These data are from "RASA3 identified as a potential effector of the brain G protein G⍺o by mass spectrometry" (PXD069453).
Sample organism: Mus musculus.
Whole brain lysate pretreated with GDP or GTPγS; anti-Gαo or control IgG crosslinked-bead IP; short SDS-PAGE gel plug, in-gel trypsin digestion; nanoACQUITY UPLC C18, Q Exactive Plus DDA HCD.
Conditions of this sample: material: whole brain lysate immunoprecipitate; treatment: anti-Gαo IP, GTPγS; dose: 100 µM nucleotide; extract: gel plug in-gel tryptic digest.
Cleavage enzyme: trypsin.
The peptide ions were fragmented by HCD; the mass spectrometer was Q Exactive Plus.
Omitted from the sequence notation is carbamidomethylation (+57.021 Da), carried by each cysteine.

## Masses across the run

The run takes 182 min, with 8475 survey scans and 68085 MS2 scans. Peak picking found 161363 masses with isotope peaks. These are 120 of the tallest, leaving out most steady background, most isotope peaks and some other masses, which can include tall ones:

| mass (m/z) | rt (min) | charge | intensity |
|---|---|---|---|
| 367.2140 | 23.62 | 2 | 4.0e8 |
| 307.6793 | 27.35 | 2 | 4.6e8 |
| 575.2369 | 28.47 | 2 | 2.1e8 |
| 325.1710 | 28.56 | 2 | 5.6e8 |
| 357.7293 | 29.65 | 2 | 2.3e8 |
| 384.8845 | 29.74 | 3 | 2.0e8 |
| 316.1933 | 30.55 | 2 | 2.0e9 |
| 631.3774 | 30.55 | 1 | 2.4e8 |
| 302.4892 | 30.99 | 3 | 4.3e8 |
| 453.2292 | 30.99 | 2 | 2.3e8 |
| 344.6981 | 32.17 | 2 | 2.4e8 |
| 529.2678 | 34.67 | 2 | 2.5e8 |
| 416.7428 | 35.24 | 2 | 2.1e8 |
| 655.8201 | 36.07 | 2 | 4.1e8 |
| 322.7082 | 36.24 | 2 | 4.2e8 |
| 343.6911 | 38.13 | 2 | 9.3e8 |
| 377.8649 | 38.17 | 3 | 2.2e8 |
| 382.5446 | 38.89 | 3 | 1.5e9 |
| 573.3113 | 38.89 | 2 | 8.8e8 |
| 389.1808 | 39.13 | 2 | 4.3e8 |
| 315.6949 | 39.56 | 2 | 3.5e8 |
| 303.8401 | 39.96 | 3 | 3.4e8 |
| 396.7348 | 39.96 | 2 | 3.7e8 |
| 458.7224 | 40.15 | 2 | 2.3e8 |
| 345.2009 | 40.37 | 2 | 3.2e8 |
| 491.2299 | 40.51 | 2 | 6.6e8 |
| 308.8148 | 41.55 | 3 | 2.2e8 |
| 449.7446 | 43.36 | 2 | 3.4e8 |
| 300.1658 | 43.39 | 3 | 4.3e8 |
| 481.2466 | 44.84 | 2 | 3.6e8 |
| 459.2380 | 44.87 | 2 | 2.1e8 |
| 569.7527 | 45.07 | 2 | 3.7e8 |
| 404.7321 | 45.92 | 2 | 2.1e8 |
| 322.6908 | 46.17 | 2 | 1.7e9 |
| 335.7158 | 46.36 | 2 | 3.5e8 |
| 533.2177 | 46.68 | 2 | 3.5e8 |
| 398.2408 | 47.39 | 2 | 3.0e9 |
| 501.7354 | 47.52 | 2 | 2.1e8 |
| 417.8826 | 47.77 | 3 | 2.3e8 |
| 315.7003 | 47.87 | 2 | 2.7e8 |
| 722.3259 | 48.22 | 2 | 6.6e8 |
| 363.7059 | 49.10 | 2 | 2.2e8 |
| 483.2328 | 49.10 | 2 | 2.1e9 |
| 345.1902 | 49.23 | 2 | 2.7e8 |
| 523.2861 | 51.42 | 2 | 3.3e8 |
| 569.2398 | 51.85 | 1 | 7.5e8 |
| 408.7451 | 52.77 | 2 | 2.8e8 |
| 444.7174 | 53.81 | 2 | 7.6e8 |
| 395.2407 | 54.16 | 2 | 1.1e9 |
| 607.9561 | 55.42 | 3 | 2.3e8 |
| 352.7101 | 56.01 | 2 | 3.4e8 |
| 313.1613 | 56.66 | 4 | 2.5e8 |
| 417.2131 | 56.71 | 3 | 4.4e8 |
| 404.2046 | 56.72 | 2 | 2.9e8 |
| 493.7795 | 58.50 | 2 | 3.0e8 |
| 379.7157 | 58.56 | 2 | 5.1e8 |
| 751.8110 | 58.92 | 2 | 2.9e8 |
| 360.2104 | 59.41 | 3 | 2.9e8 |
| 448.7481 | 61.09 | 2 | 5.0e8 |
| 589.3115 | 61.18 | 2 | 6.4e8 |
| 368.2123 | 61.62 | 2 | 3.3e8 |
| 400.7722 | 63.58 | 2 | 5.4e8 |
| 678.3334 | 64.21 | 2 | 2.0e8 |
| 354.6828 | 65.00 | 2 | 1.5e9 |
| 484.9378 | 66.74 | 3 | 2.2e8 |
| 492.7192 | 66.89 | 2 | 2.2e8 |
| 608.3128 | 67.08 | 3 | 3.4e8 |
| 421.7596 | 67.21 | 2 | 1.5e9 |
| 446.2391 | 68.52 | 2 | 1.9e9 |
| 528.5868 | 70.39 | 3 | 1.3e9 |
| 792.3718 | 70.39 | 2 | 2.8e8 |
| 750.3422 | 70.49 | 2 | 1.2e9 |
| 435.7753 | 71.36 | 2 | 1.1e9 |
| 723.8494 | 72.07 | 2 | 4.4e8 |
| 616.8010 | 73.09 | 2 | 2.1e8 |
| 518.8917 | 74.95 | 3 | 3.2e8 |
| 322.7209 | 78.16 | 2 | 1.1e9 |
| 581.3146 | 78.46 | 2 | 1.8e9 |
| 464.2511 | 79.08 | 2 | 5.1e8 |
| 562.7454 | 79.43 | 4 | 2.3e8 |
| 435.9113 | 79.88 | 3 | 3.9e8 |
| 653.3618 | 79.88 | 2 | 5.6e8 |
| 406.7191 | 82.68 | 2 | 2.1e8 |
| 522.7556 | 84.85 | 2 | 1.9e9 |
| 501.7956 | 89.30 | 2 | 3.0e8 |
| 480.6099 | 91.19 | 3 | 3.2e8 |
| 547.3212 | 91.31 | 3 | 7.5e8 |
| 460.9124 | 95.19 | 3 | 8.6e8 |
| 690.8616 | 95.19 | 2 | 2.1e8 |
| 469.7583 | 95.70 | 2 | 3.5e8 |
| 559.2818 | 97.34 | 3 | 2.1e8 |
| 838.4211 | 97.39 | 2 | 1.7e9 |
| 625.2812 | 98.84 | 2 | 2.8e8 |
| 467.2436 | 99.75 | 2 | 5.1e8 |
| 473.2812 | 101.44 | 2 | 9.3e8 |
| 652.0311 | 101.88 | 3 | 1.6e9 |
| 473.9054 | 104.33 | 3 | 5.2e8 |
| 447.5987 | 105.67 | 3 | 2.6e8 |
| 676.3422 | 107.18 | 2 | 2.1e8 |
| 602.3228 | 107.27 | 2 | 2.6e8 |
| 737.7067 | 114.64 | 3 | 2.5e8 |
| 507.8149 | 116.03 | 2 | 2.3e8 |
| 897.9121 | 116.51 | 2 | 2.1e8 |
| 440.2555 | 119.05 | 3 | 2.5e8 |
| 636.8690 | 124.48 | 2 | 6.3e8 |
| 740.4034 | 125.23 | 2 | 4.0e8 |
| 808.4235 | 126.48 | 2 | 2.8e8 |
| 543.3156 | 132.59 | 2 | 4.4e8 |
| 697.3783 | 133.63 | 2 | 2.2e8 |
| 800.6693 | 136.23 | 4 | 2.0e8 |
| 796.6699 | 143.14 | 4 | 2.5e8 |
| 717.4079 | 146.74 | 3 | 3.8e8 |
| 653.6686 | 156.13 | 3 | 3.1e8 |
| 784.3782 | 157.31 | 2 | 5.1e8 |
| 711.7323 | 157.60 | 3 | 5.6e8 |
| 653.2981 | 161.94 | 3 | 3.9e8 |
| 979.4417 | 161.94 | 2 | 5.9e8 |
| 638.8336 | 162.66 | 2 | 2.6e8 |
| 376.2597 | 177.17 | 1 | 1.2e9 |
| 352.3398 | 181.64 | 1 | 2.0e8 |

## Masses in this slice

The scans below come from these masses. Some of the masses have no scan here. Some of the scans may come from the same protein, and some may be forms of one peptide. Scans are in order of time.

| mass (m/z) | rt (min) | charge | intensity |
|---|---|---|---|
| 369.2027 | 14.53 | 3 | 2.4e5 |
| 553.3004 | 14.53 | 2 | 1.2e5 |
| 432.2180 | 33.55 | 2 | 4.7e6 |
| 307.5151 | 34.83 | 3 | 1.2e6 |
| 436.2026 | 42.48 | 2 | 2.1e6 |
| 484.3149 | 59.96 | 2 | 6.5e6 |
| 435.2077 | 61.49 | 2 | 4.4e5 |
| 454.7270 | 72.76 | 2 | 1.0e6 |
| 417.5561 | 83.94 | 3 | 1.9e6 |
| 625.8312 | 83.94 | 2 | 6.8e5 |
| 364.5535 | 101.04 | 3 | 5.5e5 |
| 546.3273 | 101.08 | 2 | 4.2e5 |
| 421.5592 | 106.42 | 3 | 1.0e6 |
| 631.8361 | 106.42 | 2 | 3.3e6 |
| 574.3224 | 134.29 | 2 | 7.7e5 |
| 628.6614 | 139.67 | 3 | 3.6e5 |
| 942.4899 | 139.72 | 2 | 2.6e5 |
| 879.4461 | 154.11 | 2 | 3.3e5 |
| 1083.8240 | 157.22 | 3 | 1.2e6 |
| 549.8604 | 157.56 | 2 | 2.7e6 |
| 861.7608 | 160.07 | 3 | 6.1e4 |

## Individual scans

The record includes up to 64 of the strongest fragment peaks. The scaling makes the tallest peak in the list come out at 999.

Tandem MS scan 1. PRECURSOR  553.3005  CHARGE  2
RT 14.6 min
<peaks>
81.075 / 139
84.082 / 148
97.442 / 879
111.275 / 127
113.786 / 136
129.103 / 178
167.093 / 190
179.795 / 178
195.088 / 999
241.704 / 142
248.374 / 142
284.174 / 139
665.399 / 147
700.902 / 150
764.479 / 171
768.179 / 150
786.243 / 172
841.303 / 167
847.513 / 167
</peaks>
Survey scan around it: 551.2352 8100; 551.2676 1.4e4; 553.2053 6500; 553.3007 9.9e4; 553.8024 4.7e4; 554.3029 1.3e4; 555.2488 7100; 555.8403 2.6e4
Fragment annotation: y2 at 284.174, y6 at 665.399, y7 at 764.479, b2 at 195.088, y1-H2O at 129.103, y8-CH4SO at 847.513, a2 at 167.093, K-NH3 immonium at 84.082
Best match: GHM(ox)VGKPVHK - strong, 90%
Source protein: Connector enhancer of kinase suppressor of ras 2 (Cnksr2, Q80YA9)

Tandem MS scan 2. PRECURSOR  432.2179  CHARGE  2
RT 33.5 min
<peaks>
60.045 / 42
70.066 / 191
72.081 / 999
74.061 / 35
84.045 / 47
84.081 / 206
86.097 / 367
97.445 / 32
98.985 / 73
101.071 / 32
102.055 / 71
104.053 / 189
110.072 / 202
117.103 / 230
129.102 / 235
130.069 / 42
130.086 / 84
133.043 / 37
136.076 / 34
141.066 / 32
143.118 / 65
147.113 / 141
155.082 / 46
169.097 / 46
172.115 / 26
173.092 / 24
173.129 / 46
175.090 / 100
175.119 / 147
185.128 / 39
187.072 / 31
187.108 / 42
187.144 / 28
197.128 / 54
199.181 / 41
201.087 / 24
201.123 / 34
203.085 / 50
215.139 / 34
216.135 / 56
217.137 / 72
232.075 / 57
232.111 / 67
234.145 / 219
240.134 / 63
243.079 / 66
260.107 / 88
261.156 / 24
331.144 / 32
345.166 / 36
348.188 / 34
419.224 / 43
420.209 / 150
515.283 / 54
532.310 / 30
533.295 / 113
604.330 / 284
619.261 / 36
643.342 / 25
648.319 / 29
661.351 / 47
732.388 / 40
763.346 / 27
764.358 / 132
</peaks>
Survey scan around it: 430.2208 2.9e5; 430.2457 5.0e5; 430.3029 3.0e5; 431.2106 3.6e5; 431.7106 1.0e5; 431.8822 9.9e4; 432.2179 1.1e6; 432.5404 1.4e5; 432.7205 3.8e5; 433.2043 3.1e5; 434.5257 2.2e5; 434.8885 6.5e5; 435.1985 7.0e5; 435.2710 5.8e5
Fragment annotation: y1 at 147.113, y2 at 234.145, y4 at 420.209, y5 at 533.295, y6 at 604.330, y7 at 764.358, b2 at 260.107, b3 at 331.144, y1-H2O at 129.102, y1-NH3 at 130.086, y2-H2O at 216.135, y5-H2O at 515.283, a2 at 232.111, internal AL at 185.128, internal GE at 187.072, internal CA at 232.075, S immonium at 60.045, V immonium at 72.081, E-H2O immonium at 84.045, K-NH3 immonium at 84.081, L/I immonium at 86.097, E immonium at 102.055, C(cam) immonium at 133.043
Best match: VCALGESK - very strong, 99%
Source protein: WD repeat-containing protein 1 (Wdr1, O88342)

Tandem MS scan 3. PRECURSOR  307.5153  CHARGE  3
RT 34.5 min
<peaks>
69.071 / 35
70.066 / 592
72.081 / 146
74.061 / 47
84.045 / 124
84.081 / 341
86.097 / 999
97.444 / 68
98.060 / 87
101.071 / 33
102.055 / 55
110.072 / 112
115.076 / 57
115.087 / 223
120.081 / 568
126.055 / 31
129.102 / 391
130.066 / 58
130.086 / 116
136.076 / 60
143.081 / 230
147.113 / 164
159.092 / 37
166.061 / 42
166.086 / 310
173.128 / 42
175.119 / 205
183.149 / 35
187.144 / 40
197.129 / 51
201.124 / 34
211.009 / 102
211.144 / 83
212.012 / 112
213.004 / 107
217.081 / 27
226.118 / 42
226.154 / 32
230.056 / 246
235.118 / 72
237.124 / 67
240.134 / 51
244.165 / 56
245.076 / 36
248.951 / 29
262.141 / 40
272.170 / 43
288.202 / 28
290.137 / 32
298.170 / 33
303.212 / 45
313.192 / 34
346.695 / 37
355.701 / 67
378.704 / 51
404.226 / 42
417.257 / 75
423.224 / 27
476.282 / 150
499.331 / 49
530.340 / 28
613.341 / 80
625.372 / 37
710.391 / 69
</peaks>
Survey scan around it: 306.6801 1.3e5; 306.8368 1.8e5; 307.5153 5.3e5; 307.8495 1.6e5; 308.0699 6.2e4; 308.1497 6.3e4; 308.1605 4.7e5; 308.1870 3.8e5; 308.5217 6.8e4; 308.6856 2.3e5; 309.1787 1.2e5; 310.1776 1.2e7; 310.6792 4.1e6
Fragment annotation: y1 at 175.119, y2 at 288.202, y4 at 476.282, y5 at 613.341, y6 at 710.391, y6 2+ at 355.701, y7 2+ at 404.226, b2 at 211.144, y5-H2O 2+ at 298.170, y6-H2O 2+ at 346.695, a2 at 183.149, P immonium at 70.066, T immonium at 74.061, L/I immonium at 86.097, H immonium at 110.072
Best match: LPPHSTIR - very strong, 99%
Source protein: WD repeat-containing protein 7 (Wdr7, Q920I9)

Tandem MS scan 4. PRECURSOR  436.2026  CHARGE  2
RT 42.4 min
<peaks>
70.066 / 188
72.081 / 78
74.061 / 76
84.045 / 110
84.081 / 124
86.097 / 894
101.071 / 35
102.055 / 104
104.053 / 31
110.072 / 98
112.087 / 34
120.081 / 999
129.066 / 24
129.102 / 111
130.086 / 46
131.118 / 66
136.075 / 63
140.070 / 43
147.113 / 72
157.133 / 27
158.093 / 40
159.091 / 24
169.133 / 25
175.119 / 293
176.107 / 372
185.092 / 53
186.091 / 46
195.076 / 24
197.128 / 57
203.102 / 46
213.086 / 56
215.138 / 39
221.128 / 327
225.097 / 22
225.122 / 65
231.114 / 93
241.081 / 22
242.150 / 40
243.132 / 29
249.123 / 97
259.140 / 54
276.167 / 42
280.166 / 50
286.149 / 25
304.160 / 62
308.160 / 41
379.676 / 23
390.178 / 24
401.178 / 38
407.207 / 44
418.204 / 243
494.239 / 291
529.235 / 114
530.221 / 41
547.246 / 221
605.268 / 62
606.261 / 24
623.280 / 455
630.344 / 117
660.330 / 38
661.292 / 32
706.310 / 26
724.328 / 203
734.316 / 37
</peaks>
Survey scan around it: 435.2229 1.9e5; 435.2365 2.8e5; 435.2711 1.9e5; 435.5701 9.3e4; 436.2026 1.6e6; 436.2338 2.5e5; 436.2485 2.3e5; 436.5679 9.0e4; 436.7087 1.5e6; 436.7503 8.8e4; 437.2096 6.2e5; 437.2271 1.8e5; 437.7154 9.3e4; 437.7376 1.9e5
Fragment annotation: y1 at 175.119, y2 at 276.167, y3 at 407.207, y4 at 494.239, y5 at 623.280, y6 at 724.328, b2 at 249.123, y1-NH3 at 158.093, y2-NH3 at 259.140, y3-NH3 at 390.178, y5-H2O at 605.268, b2-H2O at 231.114, a2 at 221.128, T immonium at 74.061, E-H2O immonium at 84.045, E immonium at 102.055, M immonium at 104.053, R-NH3 immonium at 112.087, F immonium at 120.081
Best match: FTESMTR - very strong, 99%
Source protein: Asc-type amino acid transporter 1 (Slc7a10, P63115)

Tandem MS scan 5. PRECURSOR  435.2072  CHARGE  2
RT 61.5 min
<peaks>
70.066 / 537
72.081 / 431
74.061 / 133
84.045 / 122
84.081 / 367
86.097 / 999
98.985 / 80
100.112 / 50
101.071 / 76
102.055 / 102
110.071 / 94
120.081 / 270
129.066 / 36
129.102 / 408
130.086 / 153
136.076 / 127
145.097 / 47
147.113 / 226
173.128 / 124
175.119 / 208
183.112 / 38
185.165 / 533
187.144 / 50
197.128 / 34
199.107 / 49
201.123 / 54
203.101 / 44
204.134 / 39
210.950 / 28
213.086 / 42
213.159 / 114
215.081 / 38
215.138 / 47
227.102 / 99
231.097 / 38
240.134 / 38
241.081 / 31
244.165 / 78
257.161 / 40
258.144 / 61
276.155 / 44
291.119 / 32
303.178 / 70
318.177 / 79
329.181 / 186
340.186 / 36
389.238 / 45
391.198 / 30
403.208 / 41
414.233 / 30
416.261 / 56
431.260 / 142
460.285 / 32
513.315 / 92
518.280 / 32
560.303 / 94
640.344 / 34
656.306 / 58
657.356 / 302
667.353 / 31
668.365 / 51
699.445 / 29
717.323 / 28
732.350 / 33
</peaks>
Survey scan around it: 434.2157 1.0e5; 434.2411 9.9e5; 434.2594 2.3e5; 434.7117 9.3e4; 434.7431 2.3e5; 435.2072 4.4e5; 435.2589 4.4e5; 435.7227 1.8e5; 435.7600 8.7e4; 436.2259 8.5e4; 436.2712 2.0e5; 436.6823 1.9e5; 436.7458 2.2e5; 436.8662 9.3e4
Fragment annotation: y1 at 147.113, y2 at 276.155, y3 at 389.238, y4 at 518.280, y1-H2O at 129.102, y1-NH3 at 130.086, y2-H2O at 258.144, parent-CH4SO 2+ at 403.208, E-H2O immonium at 84.045, K-NH3 immonium at 84.081, L/I immonium at 86.097, E immonium at 102.055, F immonium at 120.081
Best match: M(ox)GFEIEK - very strong, 98%
Source protein: Ataxin-10 (Atxn10, P28658)
Further peaks fit a co-eluting peptide: VIPELNGK, charge 2, m/z 435.26; its peaks: y2 at 204.134, b2 at 213.159, y3 at 318.177, y4 at 431.260, y5 at 560.303, y6 at 657.356

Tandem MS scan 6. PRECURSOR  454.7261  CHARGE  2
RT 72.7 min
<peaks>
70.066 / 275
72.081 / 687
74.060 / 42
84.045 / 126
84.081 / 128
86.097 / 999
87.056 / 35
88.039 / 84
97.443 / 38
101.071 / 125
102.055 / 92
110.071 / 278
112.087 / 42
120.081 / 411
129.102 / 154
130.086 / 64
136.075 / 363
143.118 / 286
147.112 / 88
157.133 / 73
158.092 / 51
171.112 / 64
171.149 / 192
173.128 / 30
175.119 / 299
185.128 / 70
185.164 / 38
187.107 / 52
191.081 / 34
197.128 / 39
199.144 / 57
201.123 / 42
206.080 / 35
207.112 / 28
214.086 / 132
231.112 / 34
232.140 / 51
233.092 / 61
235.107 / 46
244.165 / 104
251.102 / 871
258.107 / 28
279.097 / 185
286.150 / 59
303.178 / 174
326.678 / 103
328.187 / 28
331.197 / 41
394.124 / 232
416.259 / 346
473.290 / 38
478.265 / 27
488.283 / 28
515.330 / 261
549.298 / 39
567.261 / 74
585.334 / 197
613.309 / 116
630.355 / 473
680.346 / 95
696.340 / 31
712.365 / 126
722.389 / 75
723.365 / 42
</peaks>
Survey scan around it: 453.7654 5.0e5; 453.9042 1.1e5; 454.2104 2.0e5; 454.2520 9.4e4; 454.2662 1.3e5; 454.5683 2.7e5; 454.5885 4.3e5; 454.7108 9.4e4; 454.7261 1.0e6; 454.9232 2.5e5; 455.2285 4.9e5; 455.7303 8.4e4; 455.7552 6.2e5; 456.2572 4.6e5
Fragment annotation: y1 at 175.119, y2 at 232.140, y3 at 303.178, y4 at 416.259, y5 at 515.330, y6 at 630.355, b2 at 279.097, b3 at 394.124, y1-NH3 at 158.092, y3-NH3 at 286.150, a1 at 88.039, a2 at 251.102, internal LA-CO at 157.133, internal LA at 185.128, internal DVL at 328.187, V immonium at 72.081, L/I immonium at 86.097, R-NH3 immonium at 112.087, Y immonium at 136.075
Best match: DYDVLAGR - very strong, 99%
Source protein: Teneurin-2 (Tenm2, Q9WTS5) (or a close relative)

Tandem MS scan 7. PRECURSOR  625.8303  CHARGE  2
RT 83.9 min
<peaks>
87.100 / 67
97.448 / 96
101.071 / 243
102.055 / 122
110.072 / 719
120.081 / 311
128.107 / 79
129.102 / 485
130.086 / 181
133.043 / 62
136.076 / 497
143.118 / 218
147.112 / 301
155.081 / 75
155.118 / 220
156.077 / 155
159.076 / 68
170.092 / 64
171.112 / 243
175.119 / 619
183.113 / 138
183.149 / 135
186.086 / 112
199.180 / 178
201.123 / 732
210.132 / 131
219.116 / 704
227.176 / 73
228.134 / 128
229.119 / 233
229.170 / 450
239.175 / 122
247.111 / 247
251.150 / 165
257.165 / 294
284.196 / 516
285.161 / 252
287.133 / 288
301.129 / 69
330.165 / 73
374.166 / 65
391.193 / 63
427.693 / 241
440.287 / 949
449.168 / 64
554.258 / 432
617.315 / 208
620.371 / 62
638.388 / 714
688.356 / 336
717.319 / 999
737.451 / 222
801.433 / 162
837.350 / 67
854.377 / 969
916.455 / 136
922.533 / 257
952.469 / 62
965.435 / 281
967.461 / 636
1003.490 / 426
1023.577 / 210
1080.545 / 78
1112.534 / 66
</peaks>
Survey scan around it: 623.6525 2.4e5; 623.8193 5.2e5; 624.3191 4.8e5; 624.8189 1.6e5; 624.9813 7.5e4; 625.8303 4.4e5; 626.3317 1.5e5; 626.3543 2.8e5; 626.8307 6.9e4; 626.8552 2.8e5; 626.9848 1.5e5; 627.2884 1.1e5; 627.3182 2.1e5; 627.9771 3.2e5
Fragment annotation: y1 at 175.119, y3 at 391.193, y4 at 554.258, y5 at 717.319, y6 at 854.377, y6 2+ at 427.693, y7 at 967.461, y8 at 1080.545, b2 at 171.112, b3 at 284.196, y2-NH3 at 287.133, y3-NH3 at 374.166, y6-NH3 at 837.350, a2 at 143.118, parent-NH3 2+ at 617.315, E immonium at 102.055, H immonium at 110.072, Y immonium at 136.076
Best match: GLILHYYSER - very strong, 99%
Source protein: Guanylate cyclase soluble subunit beta-1 (Gucy1b1, O54865)

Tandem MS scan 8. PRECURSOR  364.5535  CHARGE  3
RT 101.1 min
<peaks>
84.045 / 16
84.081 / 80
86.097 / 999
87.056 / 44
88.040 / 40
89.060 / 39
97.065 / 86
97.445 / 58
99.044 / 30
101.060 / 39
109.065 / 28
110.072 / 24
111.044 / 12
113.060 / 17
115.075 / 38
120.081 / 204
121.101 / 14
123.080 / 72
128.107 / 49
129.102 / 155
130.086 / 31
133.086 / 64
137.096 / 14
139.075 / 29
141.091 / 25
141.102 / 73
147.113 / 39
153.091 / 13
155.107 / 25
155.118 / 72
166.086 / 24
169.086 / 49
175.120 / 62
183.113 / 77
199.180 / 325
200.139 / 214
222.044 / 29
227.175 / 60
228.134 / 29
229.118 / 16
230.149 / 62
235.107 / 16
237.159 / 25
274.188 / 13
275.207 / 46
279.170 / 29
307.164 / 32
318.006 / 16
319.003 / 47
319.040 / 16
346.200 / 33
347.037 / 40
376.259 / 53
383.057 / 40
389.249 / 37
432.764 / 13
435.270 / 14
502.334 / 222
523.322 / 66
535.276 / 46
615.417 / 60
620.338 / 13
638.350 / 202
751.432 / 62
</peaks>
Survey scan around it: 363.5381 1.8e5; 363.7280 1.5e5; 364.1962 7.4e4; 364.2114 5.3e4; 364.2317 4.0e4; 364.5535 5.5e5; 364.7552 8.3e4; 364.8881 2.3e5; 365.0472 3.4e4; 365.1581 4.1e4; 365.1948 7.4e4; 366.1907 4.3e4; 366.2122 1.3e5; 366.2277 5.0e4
Fragment annotation: y1 at 147.113, y2 at 275.207, y3 at 376.259, y4 at 523.322, y5 at 638.350, y6 at 751.432, y7 2+ at 432.764, b2 at 228.134, y1-H2O at 129.102, y1-NH3 at 130.086, y5-H2O at 620.338, a1 at 87.056, a2 at 200.139, internal IL-CO at 199.180, internal IL at 227.175, internal ID at 229.118, internal TK at 230.149, K-NH3 immonium at 84.081, L/I immonium at 86.097, D immonium at 88.040, F immonium at 120.081
Best match: NILIDFTKK - very strong, 99%
Source protein: Hexokinase-1 (Hk1, P17710)

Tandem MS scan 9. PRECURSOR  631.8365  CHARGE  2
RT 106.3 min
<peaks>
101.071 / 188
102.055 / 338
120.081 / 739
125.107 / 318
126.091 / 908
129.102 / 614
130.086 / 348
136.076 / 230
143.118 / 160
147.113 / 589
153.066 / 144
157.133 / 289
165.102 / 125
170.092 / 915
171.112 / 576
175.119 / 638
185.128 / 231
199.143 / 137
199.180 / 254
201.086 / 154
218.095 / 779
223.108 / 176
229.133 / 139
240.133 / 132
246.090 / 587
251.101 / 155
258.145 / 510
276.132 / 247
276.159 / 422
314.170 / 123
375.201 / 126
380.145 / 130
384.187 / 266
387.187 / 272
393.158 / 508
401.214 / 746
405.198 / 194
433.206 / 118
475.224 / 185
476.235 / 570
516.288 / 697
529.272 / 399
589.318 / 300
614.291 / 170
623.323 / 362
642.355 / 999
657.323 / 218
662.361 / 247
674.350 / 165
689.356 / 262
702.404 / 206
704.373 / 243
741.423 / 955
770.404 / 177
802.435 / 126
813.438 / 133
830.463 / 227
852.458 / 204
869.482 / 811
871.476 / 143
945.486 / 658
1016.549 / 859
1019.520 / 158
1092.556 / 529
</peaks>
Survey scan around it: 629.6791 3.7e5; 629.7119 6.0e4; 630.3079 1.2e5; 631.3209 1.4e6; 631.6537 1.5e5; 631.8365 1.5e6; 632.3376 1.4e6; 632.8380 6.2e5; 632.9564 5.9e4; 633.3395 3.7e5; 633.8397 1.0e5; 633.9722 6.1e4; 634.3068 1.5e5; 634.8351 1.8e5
Fragment annotation: y1 at 147.113, y2 at 276.159, y3 at 405.198, y4 at 476.235, y5 at 589.318, y6 at 702.404, b6 at 674.350, y1-H2O at 129.102, y1-NH3 at 130.086, y2-H2O at 258.145, y3-H2O at 387.187, b6-NH3 at 657.323, b7-NH3 at 770.404, parent-NH3 2+ at 623.323, internal IAE at 314.170, E immonium at 102.055
Best match: STRESLIAEEK - strong, 90%
Source protein: Phospholipid phosphatase-related protein type 1 (Plppr1, Q8BFZ2)

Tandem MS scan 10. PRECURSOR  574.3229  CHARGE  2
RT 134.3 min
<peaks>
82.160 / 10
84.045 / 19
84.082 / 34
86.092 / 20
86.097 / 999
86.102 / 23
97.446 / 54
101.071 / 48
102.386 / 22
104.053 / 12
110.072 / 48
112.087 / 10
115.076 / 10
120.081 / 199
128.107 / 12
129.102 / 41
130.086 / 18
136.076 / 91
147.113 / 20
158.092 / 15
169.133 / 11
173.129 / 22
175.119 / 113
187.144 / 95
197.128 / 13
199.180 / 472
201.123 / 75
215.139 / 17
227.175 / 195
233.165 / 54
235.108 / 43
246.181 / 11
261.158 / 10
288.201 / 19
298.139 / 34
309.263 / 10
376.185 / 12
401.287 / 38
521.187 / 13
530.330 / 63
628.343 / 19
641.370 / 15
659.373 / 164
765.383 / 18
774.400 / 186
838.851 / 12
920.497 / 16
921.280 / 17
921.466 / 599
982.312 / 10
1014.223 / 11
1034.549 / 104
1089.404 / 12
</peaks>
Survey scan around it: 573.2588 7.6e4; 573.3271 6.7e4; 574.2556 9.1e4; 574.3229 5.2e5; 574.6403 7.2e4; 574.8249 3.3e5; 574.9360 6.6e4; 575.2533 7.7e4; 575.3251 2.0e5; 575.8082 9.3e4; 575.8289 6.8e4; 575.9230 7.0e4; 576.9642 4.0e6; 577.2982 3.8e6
Fragment annotation: y1 at 175.119, y2 at 288.201, y3 at 401.287, y4 at 530.330, y5 at 659.373, y6 at 774.400, y7 at 921.466, y8 at 1034.549, b2 at 227.175, y1-NH3 at 158.092, a2 at 199.180, internal LF-CO at 233.165, internal LF at 261.158, internal LFD at 376.185, internal FDEE at 521.187, E-H2O immonium at 84.045, L/I immonium at 86.097, R-NH3 immonium at 112.087, F immonium at 120.081
Best match: ILFDEELLR - very strong, 99%
Source protein: Gasdermin-E (Gsdme, Q9Z2D3)

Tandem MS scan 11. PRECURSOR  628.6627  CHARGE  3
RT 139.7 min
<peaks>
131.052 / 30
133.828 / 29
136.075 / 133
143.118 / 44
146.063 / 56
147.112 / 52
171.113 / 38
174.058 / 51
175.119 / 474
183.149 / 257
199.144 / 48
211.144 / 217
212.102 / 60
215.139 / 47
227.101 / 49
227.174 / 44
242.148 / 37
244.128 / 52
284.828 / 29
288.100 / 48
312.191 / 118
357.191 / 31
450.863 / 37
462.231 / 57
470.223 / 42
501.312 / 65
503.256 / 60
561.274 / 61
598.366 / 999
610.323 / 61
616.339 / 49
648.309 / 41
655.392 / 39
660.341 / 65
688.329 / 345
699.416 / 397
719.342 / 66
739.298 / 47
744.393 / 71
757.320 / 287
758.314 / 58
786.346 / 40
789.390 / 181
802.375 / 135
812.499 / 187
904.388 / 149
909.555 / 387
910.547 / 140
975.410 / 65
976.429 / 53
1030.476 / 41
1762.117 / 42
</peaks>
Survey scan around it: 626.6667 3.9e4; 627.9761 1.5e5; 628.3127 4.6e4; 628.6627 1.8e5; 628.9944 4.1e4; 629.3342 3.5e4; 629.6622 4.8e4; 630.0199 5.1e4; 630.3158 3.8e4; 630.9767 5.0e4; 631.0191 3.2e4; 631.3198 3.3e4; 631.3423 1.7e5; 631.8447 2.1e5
Fragment annotation: y1 at 175.119, y4 at 501.312, y5 at 598.366, y6 at 699.416, y7 at 812.499, y8 at 909.555, b1 at 174.058, b2 at 288.100, b6 at 757.320, b7 at 904.388, b8 at 975.410, b6-H2O at 739.298, a1 at 146.063, internal PL-CO at 183.149, internal PL at 211.144, internal NP at 212.102, internal LT at 215.139, internal PE at 227.101, internal KD at 244.128, internal PLT at 312.191, internal PEKD at 470.223, internal PEKDFA at 688.329
Best match: (ac)-MNPEKDFAPLTPNIVR - very strong, 99%
Source protein: Protein VAC14 homolog (Vac14, Q80WQ2)

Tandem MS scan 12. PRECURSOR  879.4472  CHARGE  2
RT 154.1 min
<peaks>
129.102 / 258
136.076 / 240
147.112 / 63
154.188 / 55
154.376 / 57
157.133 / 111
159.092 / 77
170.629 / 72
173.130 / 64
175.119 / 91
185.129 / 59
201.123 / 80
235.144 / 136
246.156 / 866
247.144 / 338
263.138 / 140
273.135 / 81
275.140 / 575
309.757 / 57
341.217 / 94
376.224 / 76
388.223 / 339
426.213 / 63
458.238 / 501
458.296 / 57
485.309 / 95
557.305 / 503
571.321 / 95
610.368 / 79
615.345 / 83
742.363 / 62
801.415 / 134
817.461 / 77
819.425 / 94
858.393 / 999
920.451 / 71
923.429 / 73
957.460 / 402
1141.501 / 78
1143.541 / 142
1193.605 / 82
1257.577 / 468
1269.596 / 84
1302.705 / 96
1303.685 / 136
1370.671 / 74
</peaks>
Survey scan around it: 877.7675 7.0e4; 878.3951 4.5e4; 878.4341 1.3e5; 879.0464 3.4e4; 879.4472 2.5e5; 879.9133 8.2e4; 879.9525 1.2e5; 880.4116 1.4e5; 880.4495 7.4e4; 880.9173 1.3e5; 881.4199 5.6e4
Fragment annotation: -
Best match: none found

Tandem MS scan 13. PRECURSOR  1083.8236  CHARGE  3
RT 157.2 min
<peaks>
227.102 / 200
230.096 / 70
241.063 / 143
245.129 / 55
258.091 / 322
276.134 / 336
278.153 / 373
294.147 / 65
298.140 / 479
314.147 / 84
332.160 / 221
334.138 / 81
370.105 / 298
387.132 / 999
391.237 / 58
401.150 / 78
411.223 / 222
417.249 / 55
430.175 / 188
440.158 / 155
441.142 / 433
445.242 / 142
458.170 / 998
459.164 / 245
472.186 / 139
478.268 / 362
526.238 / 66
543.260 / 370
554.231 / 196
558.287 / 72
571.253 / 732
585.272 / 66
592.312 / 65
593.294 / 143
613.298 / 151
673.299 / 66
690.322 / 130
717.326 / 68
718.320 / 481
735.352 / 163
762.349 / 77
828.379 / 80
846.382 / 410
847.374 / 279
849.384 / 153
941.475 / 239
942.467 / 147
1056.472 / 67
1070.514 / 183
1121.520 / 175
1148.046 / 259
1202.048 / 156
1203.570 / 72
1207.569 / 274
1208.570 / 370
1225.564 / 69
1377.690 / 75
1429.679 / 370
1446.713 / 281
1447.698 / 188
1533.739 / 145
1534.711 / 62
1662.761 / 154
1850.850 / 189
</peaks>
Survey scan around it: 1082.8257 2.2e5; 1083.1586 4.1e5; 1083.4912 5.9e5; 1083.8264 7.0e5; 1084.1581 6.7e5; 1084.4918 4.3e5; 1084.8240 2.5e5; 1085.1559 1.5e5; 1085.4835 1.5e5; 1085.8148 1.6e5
Fragment annotation: -
Best match: unassigned

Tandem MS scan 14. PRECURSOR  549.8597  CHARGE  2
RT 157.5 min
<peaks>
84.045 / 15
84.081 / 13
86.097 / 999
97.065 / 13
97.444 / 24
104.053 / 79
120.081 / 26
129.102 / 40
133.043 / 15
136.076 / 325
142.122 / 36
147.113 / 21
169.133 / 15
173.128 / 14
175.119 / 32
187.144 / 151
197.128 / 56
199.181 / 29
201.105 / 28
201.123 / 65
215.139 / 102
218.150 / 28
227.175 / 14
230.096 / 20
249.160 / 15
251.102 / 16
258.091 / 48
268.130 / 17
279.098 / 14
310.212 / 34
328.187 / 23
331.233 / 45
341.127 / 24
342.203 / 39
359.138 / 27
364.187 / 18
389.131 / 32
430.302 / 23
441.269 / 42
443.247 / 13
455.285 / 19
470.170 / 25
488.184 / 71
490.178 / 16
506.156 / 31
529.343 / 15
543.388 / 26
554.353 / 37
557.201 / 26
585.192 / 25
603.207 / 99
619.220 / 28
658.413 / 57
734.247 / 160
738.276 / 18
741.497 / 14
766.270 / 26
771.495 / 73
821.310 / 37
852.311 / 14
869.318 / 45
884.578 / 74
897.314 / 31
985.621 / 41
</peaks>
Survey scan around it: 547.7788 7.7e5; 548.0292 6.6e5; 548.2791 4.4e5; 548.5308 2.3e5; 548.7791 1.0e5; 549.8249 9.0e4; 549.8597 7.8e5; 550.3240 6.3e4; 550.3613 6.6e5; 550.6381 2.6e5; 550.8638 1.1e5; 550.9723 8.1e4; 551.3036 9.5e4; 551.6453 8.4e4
Fragment annotation: y1 at 147.113, y2 at 218.150, y3 at 331.233, y4 at 430.302, y5 at 543.388, y6 at 658.413, y7 at 771.495, y8 at 884.578, y9 at 985.621, b2 at 215.139, y1-H2O at 129.102, y2-NH3 at 201.123, b2-H2O at 197.128, b3-H2O at 310.212, a2 at 187.144, internal LL-CO at 199.181, internal LL at 227.175, internal DIV at 328.187, internal LLD at 342.203, internal LDIV at 441.269, internal TLLD at 443.247, internal LLDI at 455.285, K-NH3 immonium at 84.081, L/I immonium at 86.097
Best match: ITLLDIVIAK - very strong, 99%
Source protein: Ataxin-10 (Atxn10, P28658)

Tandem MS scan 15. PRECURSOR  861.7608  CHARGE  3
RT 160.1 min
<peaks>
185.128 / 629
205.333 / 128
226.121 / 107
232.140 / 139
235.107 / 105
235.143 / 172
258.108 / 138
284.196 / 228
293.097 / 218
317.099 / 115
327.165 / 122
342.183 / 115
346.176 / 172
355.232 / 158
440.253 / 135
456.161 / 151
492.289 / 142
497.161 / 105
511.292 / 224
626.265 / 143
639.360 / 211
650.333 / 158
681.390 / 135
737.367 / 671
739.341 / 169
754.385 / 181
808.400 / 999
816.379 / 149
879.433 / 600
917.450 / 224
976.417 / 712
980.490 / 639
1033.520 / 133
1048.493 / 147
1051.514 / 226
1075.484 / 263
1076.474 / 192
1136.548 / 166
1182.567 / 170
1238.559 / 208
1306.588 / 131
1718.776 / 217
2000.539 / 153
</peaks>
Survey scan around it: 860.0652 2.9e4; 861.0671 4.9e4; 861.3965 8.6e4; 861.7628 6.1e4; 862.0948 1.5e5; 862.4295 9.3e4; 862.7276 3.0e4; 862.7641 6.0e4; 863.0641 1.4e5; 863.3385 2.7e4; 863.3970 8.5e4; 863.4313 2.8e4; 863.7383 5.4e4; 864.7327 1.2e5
Fragment annotation: y2 at 232.140, y4 at 492.289, y5 at 639.360, y6 at 754.385, y7 at 917.450, y8 at 1048.493, y11 at 1306.588, b2 at 185.128, b3 at 284.196, b4 at 355.232, b8 at 681.390, y6-NH3 at 737.367, internal APAS at 327.165, internal PASAL at 440.253
Best match: ALVAPASALAPGGNSGNSMYDFFLGR - strong, 90%
Source protein: Delta(14)-sterol reductase TM7SF2 (Tm7sf2, Q71KT5)

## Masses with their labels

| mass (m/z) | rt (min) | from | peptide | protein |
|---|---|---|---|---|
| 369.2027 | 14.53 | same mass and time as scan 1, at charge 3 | GHM(ox)VGKPVHK | Cnksr2 |
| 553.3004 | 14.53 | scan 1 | GHM(ox)VGKPVHK | Cnksr2 |
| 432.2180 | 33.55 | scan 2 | VCALGESK | Wdr1 |
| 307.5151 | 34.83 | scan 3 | LPPHSTIR | Wdr7 |
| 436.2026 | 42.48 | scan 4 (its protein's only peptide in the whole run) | FTESMTR | Slc7a10 (rests on one peptide) |
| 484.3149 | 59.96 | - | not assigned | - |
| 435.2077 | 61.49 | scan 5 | M(ox)GFEIEK | Atxn10 |
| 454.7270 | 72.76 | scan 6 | DYDVLAGR | Tenm2 (or a close relative) |
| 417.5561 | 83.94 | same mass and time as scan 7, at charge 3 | GLILHYYSER | Gucy1b1 |
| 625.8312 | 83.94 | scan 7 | GLILHYYSER | Gucy1b1 |
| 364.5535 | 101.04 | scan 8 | NILIDFTKK | Hk1 |
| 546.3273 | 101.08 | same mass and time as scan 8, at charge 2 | NILIDFTKK | Hk1 |
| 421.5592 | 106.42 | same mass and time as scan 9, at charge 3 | STRESLIAEEK | Plppr1 |
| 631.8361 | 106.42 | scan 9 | STRESLIAEEK | Plppr1 |
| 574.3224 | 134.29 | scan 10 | ILFDEELLR | Gsdme |
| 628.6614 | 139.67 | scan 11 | (ac)-MNPEKDFAPLTPNIVR | Vac14 |
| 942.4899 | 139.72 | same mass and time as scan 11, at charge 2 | (ac)-MNPEKDFAPLTPNIVR | Vac14 |
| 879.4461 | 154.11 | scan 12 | not assigned | - |
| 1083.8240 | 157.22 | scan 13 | not assigned | - |
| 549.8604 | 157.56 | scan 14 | ITLLDIVIAK | Atxn10 |
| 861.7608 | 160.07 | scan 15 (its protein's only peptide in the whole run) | ALVAPASALAPGGNSGNSMYDFFLGR | Tm7sf2 (rests on one peptide) |

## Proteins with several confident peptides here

- Scans 5 and 14: 2 peptides of Ataxin-10 (Atxn10, P28658). These scans cover residues 244-253 and 453-459 of its 475 residues.